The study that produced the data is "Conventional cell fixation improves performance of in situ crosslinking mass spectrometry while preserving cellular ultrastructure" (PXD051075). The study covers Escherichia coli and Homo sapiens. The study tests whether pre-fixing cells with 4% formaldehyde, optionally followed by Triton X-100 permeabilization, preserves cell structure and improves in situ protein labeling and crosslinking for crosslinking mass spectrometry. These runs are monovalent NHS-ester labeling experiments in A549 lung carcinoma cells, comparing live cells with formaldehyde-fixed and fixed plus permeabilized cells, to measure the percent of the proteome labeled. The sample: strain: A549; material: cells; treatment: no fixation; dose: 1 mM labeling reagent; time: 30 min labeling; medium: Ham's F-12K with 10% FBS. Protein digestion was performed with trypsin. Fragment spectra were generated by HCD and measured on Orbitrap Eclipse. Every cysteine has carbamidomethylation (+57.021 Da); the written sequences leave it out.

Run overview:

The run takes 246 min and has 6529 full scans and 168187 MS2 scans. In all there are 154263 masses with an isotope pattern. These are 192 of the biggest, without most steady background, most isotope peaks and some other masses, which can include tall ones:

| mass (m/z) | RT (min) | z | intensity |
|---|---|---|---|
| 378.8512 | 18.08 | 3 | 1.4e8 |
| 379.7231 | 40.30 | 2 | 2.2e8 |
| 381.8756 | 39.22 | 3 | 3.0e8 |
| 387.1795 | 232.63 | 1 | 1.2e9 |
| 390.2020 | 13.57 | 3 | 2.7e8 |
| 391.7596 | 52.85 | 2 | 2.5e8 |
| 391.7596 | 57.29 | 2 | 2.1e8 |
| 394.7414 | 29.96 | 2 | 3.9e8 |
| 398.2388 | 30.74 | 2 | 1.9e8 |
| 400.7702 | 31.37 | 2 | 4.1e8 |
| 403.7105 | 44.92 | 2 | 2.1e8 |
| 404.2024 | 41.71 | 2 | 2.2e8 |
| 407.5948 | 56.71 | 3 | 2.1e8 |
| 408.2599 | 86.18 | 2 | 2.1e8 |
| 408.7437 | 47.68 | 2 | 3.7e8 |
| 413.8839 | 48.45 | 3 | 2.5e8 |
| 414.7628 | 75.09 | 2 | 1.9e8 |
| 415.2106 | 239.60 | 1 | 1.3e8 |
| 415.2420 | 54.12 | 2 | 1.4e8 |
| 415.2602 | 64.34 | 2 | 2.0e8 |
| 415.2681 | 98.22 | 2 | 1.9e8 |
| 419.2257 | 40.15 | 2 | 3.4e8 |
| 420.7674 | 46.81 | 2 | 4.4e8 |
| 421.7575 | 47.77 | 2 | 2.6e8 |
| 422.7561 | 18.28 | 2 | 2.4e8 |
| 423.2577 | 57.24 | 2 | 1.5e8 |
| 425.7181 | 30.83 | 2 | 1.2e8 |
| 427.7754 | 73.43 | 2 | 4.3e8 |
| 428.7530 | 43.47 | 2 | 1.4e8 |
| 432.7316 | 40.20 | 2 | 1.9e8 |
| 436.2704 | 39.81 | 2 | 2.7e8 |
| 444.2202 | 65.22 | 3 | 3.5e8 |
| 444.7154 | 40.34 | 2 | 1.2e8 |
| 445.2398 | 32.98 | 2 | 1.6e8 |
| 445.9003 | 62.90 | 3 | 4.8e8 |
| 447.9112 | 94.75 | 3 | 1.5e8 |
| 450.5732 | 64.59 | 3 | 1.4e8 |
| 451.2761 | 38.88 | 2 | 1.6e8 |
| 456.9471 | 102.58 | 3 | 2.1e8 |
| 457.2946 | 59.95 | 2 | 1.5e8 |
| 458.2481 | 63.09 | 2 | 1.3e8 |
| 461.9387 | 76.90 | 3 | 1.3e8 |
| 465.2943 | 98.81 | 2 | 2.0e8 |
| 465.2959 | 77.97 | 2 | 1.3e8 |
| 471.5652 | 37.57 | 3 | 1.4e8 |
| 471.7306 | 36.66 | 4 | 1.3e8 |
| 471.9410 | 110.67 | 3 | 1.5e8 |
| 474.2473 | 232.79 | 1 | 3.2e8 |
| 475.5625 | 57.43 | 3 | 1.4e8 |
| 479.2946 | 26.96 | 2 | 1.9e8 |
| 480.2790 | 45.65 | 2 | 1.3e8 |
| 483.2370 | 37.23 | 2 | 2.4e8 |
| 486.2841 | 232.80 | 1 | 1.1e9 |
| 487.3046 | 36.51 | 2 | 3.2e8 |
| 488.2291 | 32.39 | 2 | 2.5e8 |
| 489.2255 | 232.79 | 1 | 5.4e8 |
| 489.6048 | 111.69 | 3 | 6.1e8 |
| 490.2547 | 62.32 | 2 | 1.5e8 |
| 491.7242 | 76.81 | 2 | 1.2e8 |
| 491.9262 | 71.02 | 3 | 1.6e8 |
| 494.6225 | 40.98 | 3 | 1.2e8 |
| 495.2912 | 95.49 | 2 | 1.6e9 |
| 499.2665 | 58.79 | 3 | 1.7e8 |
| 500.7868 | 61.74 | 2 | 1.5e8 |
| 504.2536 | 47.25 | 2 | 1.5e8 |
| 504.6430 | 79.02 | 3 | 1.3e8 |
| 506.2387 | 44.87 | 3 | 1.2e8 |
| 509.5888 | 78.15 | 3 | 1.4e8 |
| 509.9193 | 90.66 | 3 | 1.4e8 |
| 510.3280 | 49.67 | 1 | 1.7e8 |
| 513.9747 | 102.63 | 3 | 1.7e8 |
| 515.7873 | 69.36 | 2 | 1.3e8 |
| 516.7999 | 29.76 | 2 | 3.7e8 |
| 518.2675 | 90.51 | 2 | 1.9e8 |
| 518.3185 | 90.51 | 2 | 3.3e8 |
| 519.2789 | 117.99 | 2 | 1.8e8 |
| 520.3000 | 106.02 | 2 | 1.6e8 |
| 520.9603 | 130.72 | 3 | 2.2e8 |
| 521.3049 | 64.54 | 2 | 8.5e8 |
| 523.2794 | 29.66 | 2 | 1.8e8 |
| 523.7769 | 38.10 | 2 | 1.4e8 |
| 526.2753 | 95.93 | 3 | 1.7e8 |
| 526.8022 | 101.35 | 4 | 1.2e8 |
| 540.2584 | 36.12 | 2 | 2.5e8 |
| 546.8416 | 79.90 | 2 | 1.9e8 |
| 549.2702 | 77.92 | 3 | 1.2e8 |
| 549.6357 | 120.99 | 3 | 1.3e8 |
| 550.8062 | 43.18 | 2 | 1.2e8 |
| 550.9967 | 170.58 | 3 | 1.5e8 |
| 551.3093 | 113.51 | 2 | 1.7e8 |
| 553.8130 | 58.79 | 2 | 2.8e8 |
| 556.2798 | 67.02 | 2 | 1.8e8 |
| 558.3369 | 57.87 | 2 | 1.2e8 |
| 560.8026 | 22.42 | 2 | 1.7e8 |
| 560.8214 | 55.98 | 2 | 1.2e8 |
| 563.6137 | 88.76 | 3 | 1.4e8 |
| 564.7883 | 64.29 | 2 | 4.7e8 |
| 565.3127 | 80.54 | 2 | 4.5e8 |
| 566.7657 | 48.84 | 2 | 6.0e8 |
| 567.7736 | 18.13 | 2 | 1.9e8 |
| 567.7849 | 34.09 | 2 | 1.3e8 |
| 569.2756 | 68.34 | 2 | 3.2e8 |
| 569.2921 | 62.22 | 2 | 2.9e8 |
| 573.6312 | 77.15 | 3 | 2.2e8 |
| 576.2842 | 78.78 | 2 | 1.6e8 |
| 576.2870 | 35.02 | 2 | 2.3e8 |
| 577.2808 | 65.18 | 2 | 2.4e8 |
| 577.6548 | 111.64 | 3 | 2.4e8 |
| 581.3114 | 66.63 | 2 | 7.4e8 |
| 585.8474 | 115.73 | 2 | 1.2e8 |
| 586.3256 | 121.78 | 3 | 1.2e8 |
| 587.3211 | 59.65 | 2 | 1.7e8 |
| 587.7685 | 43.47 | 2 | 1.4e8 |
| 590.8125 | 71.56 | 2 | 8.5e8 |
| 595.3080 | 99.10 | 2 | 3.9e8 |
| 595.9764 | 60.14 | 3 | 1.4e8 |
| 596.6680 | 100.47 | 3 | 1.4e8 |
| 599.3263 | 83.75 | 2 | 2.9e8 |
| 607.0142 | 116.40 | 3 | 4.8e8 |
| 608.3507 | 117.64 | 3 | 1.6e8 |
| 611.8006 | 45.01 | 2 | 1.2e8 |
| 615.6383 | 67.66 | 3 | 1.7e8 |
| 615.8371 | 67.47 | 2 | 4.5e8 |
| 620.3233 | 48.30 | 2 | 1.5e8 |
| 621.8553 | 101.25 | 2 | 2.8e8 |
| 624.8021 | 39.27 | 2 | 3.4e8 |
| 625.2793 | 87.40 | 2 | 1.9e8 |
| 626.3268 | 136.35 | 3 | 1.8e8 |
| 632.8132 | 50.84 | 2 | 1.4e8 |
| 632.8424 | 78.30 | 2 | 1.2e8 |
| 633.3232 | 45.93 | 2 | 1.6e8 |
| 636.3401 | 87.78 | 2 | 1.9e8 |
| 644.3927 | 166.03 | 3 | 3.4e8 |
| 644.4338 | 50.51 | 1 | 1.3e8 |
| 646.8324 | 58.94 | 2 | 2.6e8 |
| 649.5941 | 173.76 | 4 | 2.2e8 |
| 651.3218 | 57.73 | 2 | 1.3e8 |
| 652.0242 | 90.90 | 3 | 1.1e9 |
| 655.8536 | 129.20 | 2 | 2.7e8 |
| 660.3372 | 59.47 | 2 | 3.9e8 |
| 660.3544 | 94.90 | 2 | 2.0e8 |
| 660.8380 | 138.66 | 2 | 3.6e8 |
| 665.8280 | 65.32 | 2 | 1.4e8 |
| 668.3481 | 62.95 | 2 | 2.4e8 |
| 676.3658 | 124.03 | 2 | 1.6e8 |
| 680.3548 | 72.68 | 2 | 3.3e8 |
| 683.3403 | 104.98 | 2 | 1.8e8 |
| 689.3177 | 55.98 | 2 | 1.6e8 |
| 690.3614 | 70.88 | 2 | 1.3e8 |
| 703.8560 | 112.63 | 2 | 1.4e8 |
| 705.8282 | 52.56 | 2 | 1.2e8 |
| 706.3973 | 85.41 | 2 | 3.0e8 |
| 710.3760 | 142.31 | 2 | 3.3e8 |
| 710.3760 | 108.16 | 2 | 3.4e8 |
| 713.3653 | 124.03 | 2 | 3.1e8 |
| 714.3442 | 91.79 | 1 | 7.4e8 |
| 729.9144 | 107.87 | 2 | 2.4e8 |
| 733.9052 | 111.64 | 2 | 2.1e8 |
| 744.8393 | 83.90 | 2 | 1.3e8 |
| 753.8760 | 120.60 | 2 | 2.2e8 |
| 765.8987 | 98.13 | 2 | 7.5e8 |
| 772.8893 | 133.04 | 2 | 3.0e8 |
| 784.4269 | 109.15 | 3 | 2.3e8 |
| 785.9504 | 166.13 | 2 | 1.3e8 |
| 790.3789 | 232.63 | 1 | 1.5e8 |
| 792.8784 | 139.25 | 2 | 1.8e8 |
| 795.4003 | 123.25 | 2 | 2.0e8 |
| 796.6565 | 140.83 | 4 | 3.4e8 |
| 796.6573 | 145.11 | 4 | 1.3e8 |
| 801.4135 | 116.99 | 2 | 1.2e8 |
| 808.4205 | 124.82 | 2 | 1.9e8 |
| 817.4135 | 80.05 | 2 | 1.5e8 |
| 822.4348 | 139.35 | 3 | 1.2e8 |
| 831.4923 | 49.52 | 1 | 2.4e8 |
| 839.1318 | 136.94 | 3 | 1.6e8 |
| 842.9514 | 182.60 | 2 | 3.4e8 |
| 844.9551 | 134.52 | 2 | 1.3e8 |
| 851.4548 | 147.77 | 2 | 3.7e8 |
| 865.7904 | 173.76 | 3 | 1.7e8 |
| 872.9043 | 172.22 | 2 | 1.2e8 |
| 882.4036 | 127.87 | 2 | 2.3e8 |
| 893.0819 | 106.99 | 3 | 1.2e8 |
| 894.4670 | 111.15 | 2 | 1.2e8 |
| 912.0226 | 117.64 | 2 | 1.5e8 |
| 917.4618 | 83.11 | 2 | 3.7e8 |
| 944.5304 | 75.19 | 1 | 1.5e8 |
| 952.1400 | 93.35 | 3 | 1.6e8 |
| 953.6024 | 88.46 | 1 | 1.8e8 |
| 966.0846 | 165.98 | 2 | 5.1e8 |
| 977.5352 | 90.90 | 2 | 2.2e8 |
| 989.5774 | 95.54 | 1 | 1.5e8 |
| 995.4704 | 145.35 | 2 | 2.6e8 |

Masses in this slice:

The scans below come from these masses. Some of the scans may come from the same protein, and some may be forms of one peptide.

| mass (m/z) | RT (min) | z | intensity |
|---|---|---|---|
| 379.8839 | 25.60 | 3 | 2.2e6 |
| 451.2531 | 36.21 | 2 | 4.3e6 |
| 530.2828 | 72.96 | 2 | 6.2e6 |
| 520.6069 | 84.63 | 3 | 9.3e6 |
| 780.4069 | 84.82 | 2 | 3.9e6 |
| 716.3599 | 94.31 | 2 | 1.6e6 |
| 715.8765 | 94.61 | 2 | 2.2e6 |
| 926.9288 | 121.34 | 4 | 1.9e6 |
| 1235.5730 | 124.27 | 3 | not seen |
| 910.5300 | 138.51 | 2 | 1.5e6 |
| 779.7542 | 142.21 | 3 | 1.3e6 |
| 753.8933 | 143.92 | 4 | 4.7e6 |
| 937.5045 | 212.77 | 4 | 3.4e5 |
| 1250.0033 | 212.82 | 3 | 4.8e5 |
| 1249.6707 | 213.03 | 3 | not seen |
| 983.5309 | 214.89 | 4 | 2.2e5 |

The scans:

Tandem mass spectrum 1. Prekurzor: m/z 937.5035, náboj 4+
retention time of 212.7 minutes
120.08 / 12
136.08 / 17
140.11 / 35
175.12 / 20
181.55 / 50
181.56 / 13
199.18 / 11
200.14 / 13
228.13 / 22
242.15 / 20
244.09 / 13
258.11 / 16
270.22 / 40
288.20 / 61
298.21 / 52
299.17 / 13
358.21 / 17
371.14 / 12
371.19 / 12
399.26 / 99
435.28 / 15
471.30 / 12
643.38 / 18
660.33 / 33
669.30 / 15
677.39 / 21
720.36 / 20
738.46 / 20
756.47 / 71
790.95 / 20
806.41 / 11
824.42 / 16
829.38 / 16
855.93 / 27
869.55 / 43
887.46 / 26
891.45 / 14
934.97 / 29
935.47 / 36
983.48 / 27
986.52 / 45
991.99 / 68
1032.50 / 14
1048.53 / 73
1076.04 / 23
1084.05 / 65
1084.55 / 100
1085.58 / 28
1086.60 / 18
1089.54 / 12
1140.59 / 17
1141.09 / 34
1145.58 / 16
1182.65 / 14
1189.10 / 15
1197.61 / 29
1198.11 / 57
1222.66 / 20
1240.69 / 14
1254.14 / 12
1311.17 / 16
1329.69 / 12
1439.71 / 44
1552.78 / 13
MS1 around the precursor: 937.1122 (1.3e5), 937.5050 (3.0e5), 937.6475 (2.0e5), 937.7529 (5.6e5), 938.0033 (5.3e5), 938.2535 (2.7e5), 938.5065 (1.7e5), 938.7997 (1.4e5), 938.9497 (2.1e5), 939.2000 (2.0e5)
Ion assignments: 175.12 is y1, 288.20 is y2, 660.33 is y6, 887.46 is y8, 986.52 is y9, 1222.66 is y11, 1439.71 is y13, 720.36 is y13²⁺, 1552.78 is y14, 855.93 is y16²⁺, 891.45 is y17²⁺, 934.97 is y18²⁺, 991.99 is y19²⁺, 1048.53 is y20²⁺, 1084.05 is y21²⁺, 1140.59 is y22²⁺, 1197.61 is y23²⁺, 1254.14 is y24²⁺, 1311.17 is y25²⁺, 298.21 is b2, 399.26 is b3, 643.38 is b5, 756.47 is b6, 869.55 is b7, 435.28 is b7²⁺, 1240.69 is b10, 677.39 is b11²⁺, 790.95 is b13²⁺, 983.48 is y19-NH3²⁺, 1189.10 is y23-NH3²⁺, 738.46 is b6-H2O, 270.22 is a2, 200.14 is internal NL-CO, 228.13 is internal NL, 242.15 is internal IQ, 244.09 is internal EN, 258.11 is internal QE, 299.17 is internal NLA, 358.21 is internal PFI, 371.19 is internal IQE, 471.30 is internal PFII, 120.08 is imm(F), 935.47 is y18²⁺ isotope, 1084.55 is y21²⁺ isotope, 1141.09 is y22²⁺ isotope, 1198.11 is y23²⁺ isotope
Rank 1: K[Propionyl]LTPFIIQENLNLALNSASAIGCHVVNIGAEDLR
Certainty: 0.85
From: Plastin-3 (PLS3, P13797)

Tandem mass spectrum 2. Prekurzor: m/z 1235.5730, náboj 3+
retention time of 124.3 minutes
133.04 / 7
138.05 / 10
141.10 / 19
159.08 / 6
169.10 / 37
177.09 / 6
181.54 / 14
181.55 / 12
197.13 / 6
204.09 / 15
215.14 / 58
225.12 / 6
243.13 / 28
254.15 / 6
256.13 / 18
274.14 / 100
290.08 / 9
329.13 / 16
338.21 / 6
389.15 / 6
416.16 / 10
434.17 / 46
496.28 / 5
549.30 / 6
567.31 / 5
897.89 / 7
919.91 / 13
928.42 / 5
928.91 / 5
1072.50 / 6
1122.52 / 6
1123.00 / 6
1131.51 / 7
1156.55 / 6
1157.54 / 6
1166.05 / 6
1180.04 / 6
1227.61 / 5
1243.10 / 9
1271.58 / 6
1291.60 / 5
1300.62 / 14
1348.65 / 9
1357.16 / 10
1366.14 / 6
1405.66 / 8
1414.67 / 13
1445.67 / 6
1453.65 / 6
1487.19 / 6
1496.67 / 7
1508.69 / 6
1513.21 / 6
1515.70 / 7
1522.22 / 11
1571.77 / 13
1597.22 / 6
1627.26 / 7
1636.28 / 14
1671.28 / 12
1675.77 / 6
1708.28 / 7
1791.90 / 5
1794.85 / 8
Ion assignments: 177.09 is y2, 274.14 is y3, 434.17 is y4, 1496.67 is y28²⁺, 243.13 is b2, 1794.85 is b17, 1072.50 is b20²⁺, 1243.10 is b23²⁺, 1300.62 is b24²⁺, 1357.16 is b25²⁺, 1414.67 is b26²⁺, 1522.22 is b29²⁺, 1571.77 is b30²⁺, 1636.28 is b31²⁺, 159.08 is y2-H2O, 256.13 is y3-H2O, 416.16 is y4-H2O, 1122.52 is y21-NH3²⁺, 225.12 is b2-H2O, 338.21 is b3-H2O, 496.28 is b5-H2O, 567.31 is b6-H2O, 1291.60 is b24-H2O²⁺, 1348.65 is b25-NH3²⁺, 1405.66 is b26-H2O²⁺, 1513.21 is b29-H2O²⁺, 1627.26 is b31-H2O²⁺, 215.14 is a2, 141.10 is internal PA-CO, 169.10 is internal PA, 290.08 is internal EC, 329.13 is internal CPA, 389.15 is internal VEC, 133.04 is imm(C(cam))
Rank 1: EILGTAQSVGCNVDGRHPHDIIDDIN[Deamidated]SGAVECPAS
Certainty: 0.90
From: Large ribosomal subunit protein uL11 (RPL12, P30050)

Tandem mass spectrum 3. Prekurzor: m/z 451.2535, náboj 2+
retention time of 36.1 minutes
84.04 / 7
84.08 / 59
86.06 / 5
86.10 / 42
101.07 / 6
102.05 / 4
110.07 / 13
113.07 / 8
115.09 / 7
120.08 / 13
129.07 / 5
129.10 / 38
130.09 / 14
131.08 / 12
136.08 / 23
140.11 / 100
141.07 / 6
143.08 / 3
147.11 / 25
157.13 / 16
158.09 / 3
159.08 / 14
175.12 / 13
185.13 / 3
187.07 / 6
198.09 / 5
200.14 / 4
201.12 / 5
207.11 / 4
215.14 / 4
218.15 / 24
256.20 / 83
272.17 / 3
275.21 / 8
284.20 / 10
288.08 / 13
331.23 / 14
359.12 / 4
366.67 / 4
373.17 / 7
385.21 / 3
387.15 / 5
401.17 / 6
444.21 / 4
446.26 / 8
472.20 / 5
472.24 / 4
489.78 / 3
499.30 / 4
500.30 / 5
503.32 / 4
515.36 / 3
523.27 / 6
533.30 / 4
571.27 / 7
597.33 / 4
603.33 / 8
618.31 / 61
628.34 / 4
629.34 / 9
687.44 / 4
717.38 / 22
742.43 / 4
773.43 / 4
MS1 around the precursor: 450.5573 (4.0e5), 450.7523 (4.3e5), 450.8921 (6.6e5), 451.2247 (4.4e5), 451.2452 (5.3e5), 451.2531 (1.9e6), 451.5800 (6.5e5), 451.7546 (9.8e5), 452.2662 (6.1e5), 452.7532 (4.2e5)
Ion assignments: 147.11 is y1, 218.15 is y2, 331.23 is y3, 446.26 is y4, 618.31 is y6, 717.38 is y7, 284.20 is b2, 571.27 is b5, 129.10 is y1-H2O, 130.09 is y1-NH3, 200.14 is y2-H2O, 201.12 is y2-NH3, 157.13 is a1, 256.20 is a2, 185.13 is internal IA, 288.08 is internal GDD, 387.15 is internal VGDD, 401.17 is internal GDDI, 84.08 is imm(K-NH3), 86.10 is imm(L/I)
Rank 1: K[Propionyl]VGDDIAK
Certainty: 0.85
From: Large ribosomal subunit protein uL11 (RPL12, P30050)

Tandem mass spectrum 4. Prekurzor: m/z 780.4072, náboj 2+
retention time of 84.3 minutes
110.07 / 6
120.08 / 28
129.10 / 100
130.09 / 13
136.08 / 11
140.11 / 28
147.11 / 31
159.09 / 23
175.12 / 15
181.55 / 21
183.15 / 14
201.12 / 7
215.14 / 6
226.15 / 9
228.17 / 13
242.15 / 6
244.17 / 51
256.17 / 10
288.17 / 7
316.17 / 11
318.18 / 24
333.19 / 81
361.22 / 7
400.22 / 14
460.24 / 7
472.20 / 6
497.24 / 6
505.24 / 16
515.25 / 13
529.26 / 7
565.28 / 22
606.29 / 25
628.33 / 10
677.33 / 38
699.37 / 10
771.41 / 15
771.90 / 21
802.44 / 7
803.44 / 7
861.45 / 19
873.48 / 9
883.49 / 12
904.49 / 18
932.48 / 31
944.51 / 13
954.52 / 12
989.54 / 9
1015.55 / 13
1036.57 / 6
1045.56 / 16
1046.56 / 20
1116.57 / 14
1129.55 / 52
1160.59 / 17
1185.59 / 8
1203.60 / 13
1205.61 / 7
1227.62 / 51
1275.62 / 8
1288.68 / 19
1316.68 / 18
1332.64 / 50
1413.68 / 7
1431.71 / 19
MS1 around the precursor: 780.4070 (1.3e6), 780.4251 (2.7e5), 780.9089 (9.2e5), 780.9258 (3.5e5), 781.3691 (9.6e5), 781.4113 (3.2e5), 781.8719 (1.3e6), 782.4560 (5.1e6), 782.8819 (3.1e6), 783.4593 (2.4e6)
Ion assignments: 147.11 is y1, 333.19 is y2, 505.24 is y4, 606.29 is y5, 677.33 is y6, 861.45 is y7, 932.48 is y8, 1045.56 is y9, 1160.59 is y10, 1275.62 is y11, 1332.64 is y12, 1431.71 is y13, 228.17 is b2, 400.22 is b4, 515.25 is b5, 628.33 is b6, 699.37 is b7, 883.49 is b8, 954.52 is b9, 1227.62 is b12, 129.10 is y1-H2O, 130.09 is y1-NH3, 316.17 is y2-NH3, 497.24 is b5-H2O, 771.41 is prec-H2O²⁺, 256.17 is internal AK[Propionyl], 159.09 is imm(W), 771.90 is prec-H2O²⁺ isotope, 1046.56 is y9 isotope
Rank 1: KVGDDIAK[Propionyl]ATGDWK
Certainty: 0.90
From: Large ribosomal subunit protein uL11 (RPL12, P30050)

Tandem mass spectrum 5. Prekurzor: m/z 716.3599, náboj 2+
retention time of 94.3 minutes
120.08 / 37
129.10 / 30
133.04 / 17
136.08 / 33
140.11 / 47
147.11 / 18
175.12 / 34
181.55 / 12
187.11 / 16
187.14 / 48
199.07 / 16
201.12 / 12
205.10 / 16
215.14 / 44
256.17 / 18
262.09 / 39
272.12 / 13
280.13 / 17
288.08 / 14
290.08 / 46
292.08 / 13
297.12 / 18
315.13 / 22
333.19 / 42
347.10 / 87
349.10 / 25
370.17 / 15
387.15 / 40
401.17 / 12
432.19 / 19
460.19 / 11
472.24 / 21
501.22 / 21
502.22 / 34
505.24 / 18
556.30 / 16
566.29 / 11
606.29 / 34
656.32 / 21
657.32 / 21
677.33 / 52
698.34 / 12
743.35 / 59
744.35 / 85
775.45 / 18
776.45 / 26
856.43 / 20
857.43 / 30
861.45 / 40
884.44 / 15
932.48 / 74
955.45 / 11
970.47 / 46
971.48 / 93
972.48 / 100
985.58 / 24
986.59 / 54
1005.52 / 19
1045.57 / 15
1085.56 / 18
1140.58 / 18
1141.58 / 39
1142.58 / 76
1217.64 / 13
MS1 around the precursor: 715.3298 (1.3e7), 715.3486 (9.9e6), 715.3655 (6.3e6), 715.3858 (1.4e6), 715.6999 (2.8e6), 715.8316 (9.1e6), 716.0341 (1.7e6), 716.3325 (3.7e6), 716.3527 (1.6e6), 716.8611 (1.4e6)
Relative to scan 4, this peptide measures about 128.09 Da lighter. Shared peaks include that scan's y1, y2, y4, y5, y6, y7, y8 and y9. Shifted by that mass: scan 4's b4 to 272.12 (b3 here), b5 to 387.15 (b4 here).
Ion assignments: 147.11 is y1, 333.19 is y2, 505.24 is y4, 606.29 is y5, 677.33 is y6, 861.45 is y7, 932.48 is y8, 1045.57 is y9, 272.12 is b3, 387.15 is b4, 1142.58 is y10-H2O, 129.10 is a2, 288.08 is internal GDD, 401.17 is internal GDDI, 460.19 is internal TGDW
Rank 1: VGDDIAK[Propionyl]ATGDWK
Certainty: 0.90
From: Large ribosomal subunit protein uL11 (RPL12, P30050)

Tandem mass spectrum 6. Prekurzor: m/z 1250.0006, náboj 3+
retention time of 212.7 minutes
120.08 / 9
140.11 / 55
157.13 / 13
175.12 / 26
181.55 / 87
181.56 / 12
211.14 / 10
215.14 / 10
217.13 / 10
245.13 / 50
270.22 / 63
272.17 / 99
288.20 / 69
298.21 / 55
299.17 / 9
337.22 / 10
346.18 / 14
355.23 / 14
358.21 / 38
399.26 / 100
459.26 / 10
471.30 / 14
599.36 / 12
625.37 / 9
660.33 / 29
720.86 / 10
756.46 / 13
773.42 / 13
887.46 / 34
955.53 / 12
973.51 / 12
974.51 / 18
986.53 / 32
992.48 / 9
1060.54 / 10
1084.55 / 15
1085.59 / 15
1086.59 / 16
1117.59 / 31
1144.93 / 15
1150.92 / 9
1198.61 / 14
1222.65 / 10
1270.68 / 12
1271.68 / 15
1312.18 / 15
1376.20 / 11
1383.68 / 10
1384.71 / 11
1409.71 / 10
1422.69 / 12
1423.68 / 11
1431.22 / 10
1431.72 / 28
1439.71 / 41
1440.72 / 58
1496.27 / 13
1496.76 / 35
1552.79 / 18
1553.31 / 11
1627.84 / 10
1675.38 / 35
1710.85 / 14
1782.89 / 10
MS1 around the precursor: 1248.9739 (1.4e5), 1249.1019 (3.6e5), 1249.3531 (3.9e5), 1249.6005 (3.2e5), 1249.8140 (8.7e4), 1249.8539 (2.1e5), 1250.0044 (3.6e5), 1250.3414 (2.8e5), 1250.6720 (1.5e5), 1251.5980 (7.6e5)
Ion assignments: 175.12 is y1, 288.20 is y2, 660.33 is y6, 773.42 is y7, 887.46 is y8, 986.53 is y9, 1085.59 is y10, 1222.65 is y11, 1439.71 is y13, 1552.79 is y14, 1710.85 is y16, 992.48 is y19²⁺, 1084.55 is y21²⁺, 1376.20 is y26²⁺, 1496.76 is y28²⁺, 1553.31 is y29²⁺, 1675.38 is y31²⁺, 1150.92 is y32³⁺, 298.21 is b2, 399.26 is b3, 756.46 is b6, 1422.69 is y13-NH3, 1431.22 is y27-H2O²⁺, 1431.72 is y27-NH3²⁺, 625.37 is b5-H2O, 157.13 is a1, 270.22 is a2, 215.14 is internal LT, 217.13 is internal PF-CO, 245.13 is internal PF, 299.17 is internal NLA, 346.18 is internal TPF, 355.23 is internal IIQ, 358.21 is internal PFI, 459.26 is internal LTPF, 471.30 is internal PFII, 599.36 is internal PFIIQ, 120.08 is imm(F), 1086.59 is y10 isotope, 1440.72 is y13 isotope
Rank 1: K[Propionyl]LTPFIIQENLNLALN[Deamidated]SASAIGCHVVNIGAEDLR
Certainty: 0.35
From: Plastin-3 (PLS3, P13797), if the peptide is right

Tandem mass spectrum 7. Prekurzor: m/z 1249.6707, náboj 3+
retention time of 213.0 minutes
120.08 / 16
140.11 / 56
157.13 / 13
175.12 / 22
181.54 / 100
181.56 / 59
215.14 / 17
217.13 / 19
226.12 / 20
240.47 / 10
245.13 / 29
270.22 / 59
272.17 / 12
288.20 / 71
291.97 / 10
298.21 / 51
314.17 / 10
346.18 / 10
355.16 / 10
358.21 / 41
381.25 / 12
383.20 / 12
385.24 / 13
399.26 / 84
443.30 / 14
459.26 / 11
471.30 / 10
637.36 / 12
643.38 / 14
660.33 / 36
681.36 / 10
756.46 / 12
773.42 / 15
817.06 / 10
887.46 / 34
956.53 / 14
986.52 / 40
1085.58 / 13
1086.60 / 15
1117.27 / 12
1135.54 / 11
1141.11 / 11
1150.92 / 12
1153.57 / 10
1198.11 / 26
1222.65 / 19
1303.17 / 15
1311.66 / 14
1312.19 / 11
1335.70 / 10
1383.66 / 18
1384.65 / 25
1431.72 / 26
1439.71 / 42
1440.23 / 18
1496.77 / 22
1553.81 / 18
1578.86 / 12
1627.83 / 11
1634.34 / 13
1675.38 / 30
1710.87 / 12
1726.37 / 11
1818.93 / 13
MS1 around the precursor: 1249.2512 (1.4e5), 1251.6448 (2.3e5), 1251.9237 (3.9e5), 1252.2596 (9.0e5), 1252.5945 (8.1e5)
Ion assignments: 175.12 is y1, 288.20 is y2, 660.33 is y6, 773.42 is y7, 887.46 is y8, 986.52 is y9, 1222.65 is y11, 1439.71 is y13, 1710.87 is y16, 298.21 is b2, 399.26 is b3, 643.38 is b5, 756.46 is b6, 381.25 is b3-H2O, 157.13 is a1, 270.22 is a2, 346.18 is internal TPF, 358.21 is internal PFI, 459.26 is internal LTPF, 471.30 is internal PFII, 120.08 is imm(F)
Rank 1: K[Propionyl]LTPFIIQENLNLALNSASAIGCHVVNIGAEDLR
Certainty: 0.40
From: Plastin-3 (PLS3, P13797), if the peptide is right

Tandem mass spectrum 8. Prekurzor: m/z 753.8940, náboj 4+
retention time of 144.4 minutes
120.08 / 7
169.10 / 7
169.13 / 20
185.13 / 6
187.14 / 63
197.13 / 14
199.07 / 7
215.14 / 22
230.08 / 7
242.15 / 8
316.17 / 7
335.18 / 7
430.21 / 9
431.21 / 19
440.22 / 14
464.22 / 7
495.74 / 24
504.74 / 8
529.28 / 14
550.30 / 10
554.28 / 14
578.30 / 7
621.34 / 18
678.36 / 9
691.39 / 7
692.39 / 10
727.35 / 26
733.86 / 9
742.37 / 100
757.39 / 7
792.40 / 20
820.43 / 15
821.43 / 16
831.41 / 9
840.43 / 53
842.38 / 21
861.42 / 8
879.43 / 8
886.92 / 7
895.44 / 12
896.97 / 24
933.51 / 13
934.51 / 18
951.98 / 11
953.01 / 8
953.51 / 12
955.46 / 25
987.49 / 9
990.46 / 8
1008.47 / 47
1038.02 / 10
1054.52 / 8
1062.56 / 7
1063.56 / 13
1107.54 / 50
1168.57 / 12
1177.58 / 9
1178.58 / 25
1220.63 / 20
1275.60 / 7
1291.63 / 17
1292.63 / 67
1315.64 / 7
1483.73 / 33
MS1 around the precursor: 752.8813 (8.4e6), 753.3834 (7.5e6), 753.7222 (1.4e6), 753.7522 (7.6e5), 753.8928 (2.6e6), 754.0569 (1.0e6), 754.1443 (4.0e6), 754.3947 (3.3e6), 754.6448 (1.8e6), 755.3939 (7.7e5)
Ion assignments: no ion series assigned
Rank 1: no confident match

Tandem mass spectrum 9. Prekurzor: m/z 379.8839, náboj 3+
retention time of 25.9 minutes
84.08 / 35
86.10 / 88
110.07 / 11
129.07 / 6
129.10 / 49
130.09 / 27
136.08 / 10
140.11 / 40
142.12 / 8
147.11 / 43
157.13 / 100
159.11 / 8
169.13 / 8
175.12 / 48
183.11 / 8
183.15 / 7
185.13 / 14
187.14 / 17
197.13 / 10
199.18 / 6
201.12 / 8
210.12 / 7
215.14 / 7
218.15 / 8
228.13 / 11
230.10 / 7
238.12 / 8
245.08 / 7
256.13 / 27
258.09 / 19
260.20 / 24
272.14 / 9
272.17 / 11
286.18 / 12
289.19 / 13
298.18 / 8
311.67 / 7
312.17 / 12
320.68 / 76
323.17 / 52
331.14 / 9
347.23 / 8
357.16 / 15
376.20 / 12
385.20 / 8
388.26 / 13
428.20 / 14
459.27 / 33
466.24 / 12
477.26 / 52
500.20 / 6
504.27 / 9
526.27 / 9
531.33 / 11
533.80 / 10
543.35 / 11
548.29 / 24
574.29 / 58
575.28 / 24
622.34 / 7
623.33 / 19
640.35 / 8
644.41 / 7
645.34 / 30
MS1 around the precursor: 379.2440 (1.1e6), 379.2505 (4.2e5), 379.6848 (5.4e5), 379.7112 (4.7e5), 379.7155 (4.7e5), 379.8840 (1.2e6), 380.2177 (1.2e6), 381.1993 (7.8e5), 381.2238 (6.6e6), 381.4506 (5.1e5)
Ion assignments: 175.12 is y1, 640.35 is y5, 320.68 is y5²⁺, 385.20 is y6²⁺, 477.26 is y7²⁺, 533.80 is y8²⁺, 185.13 is b2, 298.18 is b5²⁺, 272.14 is y2-H2O, 526.27 is y4-NH3, 622.34 is y5-H2O, 623.33 is y5-NH3, 311.67 is y5-H2O²⁺, 312.17 is y5-NH3²⁺, 376.20 is y6-H2O²⁺, 157.13 is a2, 466.24 is internal PPRD, 86.10 is imm(L/I)
Rank 1: ALK[Propionyl]EPPRDR
Certainty: 0.90
From: Large ribosomal subunit protein uL11 (RPL12, P30050)

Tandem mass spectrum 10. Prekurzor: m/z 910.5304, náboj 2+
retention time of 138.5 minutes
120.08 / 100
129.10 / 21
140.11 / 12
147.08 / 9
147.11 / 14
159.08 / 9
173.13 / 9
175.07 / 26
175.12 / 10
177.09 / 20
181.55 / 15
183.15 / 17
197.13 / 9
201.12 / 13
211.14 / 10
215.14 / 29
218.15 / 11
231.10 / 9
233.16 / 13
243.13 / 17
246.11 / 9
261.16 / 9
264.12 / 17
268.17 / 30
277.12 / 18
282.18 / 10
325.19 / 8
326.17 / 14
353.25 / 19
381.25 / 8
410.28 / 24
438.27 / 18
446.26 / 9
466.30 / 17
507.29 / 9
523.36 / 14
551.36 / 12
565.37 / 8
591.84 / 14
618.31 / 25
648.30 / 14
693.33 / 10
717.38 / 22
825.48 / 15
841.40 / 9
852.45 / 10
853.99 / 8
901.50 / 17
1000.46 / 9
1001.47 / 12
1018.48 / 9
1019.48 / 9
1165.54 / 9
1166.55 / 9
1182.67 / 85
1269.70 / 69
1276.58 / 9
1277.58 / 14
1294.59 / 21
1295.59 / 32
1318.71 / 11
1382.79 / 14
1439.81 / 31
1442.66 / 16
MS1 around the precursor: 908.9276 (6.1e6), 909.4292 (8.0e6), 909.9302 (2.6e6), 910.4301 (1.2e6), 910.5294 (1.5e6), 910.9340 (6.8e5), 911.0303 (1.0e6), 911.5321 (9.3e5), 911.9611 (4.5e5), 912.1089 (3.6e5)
Relative to scan 3, the neutral mass is about 918.55 Da heavier. Shared peaks include that scan's y1, y2, y4, y6 and y7.
Ion assignments: 147.11 is y1, 218.15 is y2, 446.26 is y4, 618.31 is y6, 717.38 is y7, 901.50 is y8, 1182.67 is y10, 591.84 is y10²⁺, 1269.70 is y11, 1382.79 is y12, 1439.81 is y13, 825.48 is y15²⁺, 853.99 is y16²⁺, 268.17 is b3, 381.25 is b4, 438.27 is b5, 551.36 is b6, 129.10 is y1-H2O, 201.12 is y2-NH3, 353.25 is a4, 410.28 is a5, 523.36 is a6, 325.19 is internal GPLG, 466.30 is internal PK[Propionyl]K[Propionyl], 565.37 is internal PK[Propionyl]K[Propionyl]V
Rank 1: IGPLGLSPK[Propionyl]K[Propionyl]VGDDIAK
Certainty: 0.90
From: Large ribosomal subunit protein uL11 (RPL12, P30050)

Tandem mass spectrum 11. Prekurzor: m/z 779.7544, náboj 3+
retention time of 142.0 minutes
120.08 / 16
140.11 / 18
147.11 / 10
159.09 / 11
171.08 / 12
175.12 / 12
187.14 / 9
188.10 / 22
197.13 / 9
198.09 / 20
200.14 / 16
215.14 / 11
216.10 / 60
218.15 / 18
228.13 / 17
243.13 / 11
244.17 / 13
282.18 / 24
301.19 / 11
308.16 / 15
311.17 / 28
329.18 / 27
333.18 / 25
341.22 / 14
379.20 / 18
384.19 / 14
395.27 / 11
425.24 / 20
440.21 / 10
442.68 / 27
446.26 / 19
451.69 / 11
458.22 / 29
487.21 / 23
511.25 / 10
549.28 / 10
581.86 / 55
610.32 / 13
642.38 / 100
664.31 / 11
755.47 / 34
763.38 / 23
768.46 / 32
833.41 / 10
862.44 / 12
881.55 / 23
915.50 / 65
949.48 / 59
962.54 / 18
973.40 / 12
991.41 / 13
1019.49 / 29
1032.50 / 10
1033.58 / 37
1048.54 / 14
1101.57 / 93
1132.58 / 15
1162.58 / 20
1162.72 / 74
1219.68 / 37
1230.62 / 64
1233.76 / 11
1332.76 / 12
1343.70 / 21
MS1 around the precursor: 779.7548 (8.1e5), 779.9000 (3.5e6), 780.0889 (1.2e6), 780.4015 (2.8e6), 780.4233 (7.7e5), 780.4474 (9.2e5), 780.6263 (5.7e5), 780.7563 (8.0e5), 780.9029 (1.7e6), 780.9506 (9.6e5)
Ion assignments: 147.11 is y1, 244.17 is y2, 768.46 is y8, 881.55 is y9, 1162.72 is y11, 581.86 is y11²⁺, 1233.76 is y12, 991.41 is b11, 862.44 is b18²⁺, 973.40 is b11-H2O
Rank 1: CTGGEVGATSALAPK[Propionyl]IGPLGLSPK
Certainty: 0.40
From: Large ribosomal subunit protein uL11 (RPL12, P30050), if the peptide is right

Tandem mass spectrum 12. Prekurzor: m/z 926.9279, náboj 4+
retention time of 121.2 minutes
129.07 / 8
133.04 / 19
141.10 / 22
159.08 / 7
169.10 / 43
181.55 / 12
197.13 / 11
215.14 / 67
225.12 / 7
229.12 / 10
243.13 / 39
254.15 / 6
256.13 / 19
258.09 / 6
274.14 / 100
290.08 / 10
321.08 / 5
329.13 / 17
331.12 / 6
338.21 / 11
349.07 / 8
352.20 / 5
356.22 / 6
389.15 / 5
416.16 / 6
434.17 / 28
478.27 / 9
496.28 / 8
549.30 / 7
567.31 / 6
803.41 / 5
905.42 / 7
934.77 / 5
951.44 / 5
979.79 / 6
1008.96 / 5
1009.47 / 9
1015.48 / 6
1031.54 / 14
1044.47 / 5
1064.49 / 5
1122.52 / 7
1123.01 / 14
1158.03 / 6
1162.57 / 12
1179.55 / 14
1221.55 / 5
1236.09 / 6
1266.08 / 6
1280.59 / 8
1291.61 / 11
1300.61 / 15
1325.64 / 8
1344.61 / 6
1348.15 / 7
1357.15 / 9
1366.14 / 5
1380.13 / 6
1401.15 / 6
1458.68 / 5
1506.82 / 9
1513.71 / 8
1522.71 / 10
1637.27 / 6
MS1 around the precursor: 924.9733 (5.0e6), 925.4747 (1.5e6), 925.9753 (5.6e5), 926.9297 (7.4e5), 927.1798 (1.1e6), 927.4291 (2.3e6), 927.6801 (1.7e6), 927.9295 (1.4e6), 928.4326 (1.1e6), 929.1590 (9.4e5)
Ion assignments: 274.14 is y3, 434.17 is y4, 243.13 is b2, 356.22 is b3, 1300.61 is b24²⁺, 1357.15 is b25²⁺, 159.08 is y2-H2O, 256.13 is y3-H2O, 416.16 is y4-H2O, 225.12 is b2-H2O, 338.21 is b3-H2O, 496.28 is b5-H2O, 567.31 is b6-H2O, 1291.61 is b24-H2O²⁺, 1348.15 is b25-H2O²⁺, 1513.71 is b29-NH3²⁺, 215.14 is a2, 129.07 is internal GA, 141.10 is internal PA-CO, 169.10 is internal PA, 229.12 is internal DI, 258.09 is internal CP, 290.08 is internal EC, 329.13 is internal CPA, 331.12 is internal N[Deamidated]SGA, 389.15 is internal VEC, 133.04 is imm(C(cam))
Rank 1: EILGTAQSVGCNVDGRHPHDIIDDIN[Deamidated]SGAVECPAS
Certainty: 0.40
Close rivals: EILGTAQSVGCN[Deamidated]VDGRHPHDIIDDINSGAVECPAS (confidence 0.10)
Too few site-determining ions to place the modification firmly.
From: Large ribosomal subunit protein uL11 (RPL12, P30050), if the peptide is right

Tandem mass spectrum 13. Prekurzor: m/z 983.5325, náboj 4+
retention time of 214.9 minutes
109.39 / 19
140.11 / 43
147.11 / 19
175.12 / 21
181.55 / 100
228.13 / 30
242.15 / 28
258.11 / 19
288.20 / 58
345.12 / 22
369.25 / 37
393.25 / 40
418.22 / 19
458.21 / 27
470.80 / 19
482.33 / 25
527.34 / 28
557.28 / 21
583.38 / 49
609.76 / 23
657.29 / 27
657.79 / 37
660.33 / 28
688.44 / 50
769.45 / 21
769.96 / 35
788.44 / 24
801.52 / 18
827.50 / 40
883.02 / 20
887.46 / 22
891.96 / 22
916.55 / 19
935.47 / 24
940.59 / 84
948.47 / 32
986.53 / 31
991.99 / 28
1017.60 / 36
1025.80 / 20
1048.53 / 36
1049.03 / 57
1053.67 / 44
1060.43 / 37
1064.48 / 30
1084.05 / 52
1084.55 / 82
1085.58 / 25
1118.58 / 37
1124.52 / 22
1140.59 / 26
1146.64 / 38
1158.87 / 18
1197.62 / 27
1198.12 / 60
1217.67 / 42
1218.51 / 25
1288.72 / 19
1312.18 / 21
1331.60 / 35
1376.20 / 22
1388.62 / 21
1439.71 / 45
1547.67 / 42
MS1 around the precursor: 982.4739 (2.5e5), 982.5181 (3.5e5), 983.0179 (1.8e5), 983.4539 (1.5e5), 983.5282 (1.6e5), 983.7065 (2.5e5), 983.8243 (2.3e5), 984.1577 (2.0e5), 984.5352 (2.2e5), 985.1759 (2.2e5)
Relative to scan 1, the neutral mass is about 184.12 Da heavier. The peaks in common include scan 1's y8, y9, y13, y19²⁺, y20²⁺, y21²⁺, y22²⁺ and y23²⁺. Moved by the same mass: scan 1's b2 to 482.33 (b3 here), b3 to 583.38 (b4 here), b5 to 827.50 (b6 here), b6 to 940.59 (b7 here), b7 to 1053.67 (b8 here).
Ion assignments: 175.12 is y1, 288.20 is y2, 660.33 is y6, 887.46 is y8, 986.53 is y9, 1439.71 is y13, 991.99 is y19²⁺, 1048.53 is y20²⁺, 1084.05 is y21²⁺, 1140.59 is y22²⁺, 1197.62 is y23²⁺, 369.25 is b2, 482.33 is b3, 583.38 is b4, 827.50 is b6, 940.59 is b7, 470.80 is b7²⁺, 1053.67 is b8, 527.34 is b8²⁺, 769.45 is b12²⁺, 883.02 is b14²⁺, 242.15 is internal AIG, 258.11 is internal GAE, 769.96 is b12²⁺ isotope, 1049.03 is y20²⁺ isotope, 1084.55 is y21²⁺ isotope, 1198.12 is y23²⁺ isotope
Rank 1: K[Propionyl]K[Propionyl]LTPFIIQENLNLALNSASAIGCHVVNIGAEDLR
Certainty: 0.65
Close rivals: [Propionyl]-KK[Propionyl]LTPFIIQENLNLALNSASAIGCHVVNIGAEDLR (confidence 0.25)
Too few site-determining ions to place the modification firmly.
From: Plastin-3 (PLS3, P13797)

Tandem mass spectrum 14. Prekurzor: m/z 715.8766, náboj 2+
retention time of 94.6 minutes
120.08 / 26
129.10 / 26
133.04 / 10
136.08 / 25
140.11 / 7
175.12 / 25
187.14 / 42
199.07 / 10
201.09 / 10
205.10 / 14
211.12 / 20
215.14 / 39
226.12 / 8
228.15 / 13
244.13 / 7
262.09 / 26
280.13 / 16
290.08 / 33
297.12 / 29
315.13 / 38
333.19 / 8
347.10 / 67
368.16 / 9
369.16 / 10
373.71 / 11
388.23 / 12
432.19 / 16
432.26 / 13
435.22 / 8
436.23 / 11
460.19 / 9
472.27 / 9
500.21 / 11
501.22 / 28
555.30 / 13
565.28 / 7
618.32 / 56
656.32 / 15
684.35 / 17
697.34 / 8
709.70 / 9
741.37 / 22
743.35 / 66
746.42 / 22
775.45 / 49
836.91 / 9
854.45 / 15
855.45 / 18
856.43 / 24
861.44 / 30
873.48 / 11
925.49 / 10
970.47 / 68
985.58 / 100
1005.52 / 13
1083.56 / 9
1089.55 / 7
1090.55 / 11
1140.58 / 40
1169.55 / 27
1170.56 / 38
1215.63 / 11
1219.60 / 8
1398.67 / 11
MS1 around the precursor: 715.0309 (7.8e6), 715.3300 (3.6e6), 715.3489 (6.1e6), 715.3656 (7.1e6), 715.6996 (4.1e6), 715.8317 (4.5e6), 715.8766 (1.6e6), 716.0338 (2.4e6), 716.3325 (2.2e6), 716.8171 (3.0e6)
Ion assignments: 175.12 is y1, 775.45 is y6, 388.23 is y6²⁺, 985.58 is y8, 201.09 is b2, 315.13 is b3, 297.12 is b3-H2O, 136.08 is imm(Y)
Rank 1: EANMPLPGYK[Propionyl]VR
Certainty: 0.40
From: Plastin-3 (PLS3, P13797), if the peptide is right

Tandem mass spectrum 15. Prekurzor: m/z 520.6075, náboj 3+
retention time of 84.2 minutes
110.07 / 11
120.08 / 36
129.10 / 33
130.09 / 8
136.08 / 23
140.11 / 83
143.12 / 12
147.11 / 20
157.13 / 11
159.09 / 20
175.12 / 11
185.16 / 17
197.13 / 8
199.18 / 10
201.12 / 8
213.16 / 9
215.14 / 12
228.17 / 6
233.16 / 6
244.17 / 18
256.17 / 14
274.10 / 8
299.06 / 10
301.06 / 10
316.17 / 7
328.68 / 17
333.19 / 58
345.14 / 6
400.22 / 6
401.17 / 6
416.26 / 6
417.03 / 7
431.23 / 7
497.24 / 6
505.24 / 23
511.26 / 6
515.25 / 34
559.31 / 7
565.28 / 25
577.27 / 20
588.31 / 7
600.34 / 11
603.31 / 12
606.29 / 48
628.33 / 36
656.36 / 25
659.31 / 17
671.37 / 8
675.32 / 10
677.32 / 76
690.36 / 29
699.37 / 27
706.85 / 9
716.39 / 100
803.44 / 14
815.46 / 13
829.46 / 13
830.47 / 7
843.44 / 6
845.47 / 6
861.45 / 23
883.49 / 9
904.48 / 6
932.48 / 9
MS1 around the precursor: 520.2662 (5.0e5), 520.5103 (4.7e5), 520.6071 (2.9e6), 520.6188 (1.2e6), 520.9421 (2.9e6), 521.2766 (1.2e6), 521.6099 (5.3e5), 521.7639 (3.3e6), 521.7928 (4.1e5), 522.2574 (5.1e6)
The same neutral mass as scan 4, at another charge and at about the same time. The peaks in common include scan 4's b8, y1, y2, y4, y5, y6, y7 and y8.
Ion assignments: 147.11 is y1, 333.19 is y2, 505.24 is y4, 606.29 is y5, 677.32 is y6, 861.45 is y7, 431.23 is y7²⁺, 932.48 is y8, 228.17 is b2, 400.22 is b4, 515.25 is b5, 628.33 is b6, 699.37 is b7, 883.49 is b8, 129.10 is y1-H2O, 130.09 is y1-NH3, 316.17 is y2-NH3, 659.31 is y6-H2O, 843.44 is y7-H2O, 497.24 is b5-H2O, 600.34 is a6, 671.37 is a7, 274.10 is internal TGD, 345.14 is internal ATGD, 401.17 is internal GDDI, 159.09 is imm(W)
Rank 1: KVGDDIAK[Propionyl]ATGDWK
Certainty: 0.90
From: Large ribosomal subunit protein uL11 (RPL12, P30050)

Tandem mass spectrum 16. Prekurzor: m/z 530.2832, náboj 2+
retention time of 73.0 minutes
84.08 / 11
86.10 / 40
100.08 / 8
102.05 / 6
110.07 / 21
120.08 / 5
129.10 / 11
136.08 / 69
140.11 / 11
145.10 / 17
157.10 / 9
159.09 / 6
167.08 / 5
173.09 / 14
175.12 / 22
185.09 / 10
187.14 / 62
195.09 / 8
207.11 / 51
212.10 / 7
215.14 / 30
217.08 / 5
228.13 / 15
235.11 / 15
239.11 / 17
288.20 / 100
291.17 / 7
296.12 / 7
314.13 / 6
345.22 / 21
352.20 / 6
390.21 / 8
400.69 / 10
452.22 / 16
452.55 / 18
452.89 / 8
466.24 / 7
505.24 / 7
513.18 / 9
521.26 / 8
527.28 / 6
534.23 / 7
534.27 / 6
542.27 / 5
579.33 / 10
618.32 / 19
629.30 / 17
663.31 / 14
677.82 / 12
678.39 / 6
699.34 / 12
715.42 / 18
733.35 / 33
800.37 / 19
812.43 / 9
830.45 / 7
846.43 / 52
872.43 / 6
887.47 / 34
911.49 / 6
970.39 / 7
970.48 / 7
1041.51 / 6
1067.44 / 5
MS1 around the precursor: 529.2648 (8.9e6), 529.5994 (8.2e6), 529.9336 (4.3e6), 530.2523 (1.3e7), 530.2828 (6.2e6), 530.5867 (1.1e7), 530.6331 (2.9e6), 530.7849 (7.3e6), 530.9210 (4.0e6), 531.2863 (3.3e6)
Ion assignments: 175.12 is y1, 288.20 is y2, 345.22 is y3, 715.42 is y5, 830.45 is y6, 887.47 is y7, 173.09 is b2, 212.10 is b3-H2O, 145.10 is a2, 86.10 is imm(L/I), 159.09 is imm(W)
Rank 1: ATGDWK[Propionyl]GLR
Certainty: 0.90
From: Large ribosomal subunit protein uL11 (RPL12, P30050)

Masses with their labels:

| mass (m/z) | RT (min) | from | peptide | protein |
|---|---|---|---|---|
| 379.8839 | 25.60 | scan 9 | ALK[Propionyl]EPPRDR | RPL12 |
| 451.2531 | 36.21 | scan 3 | K[Propionyl]VGDDIAK | RPL12 |
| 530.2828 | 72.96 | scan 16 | ATGDWK[Propionyl]GLR | RPL12 |
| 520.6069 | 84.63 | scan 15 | KVGDDIAK[Propionyl]ATGDWK | RPL12 |
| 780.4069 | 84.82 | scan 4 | KVGDDIAK[Propionyl]ATGDWK | RPL12 |
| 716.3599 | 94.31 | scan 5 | VGDDIAK[Propionyl]ATGDWK | RPL12 |
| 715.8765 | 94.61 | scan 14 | EANMPLPGYK[Propionyl]VR (only a guess) | PLS3, if the peptide is right |
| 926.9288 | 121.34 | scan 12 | EILGTAQSVGCNVDGRHPHDIIDDIN[Deamidated]SGAVECPAS (only a guess) | RPL12, if the peptide is right |
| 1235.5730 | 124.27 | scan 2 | EILGTAQSVGCNVDGRHPHDIIDDIN[Deamidated]SGAVECPAS | RPL12 |
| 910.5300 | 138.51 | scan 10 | IGPLGLSPK[Propionyl]K[Propionyl]VGDDIAK | RPL12 |
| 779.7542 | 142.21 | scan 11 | CTGGEVGATSALAPK[Propionyl]IGPLGLSPK (only a guess) | RPL12, if the peptide is right |
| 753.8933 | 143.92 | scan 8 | no label | - |
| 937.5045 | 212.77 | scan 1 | K[Propionyl]LTPFIIQENLNLALNSASAIGCHVVNIGAEDLR | PLS3 |
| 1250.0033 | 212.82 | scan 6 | K[Propionyl]LTPFIIQENLNLALN[Deamidated]SASAIGCHVVNIGAEDLR (only a guess) | PLS3, if the peptide is right |
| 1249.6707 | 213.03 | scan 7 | K[Propionyl]LTPFIIQENLNLALNSASAIGCHVVNIGAEDLR (only a guess) | PLS3, if the peptide is right |
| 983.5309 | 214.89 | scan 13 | K[Propionyl]K[Propionyl]LTPFIIQENLNLALNSASAIGCHVVNIGAEDLR (site uncertain) | PLS3 |

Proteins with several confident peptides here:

- Scans 1 and 13: 2 peptides of Plastin-3 (PLS3, P13797). These scans cover residues 186-220 of its 630 residues. Scans 6, 7 and 14 may belong here too.
- Scans 2, 3, 4, 5, 9, 10, 15 and 16: 7 peptides of Large ribosomal subunit protein uL11 (RPL12, P30050). These scans cover residues 32-57, 84-92 and 131-165 of its 165 residues. Scans 11 and 12 may belong here too.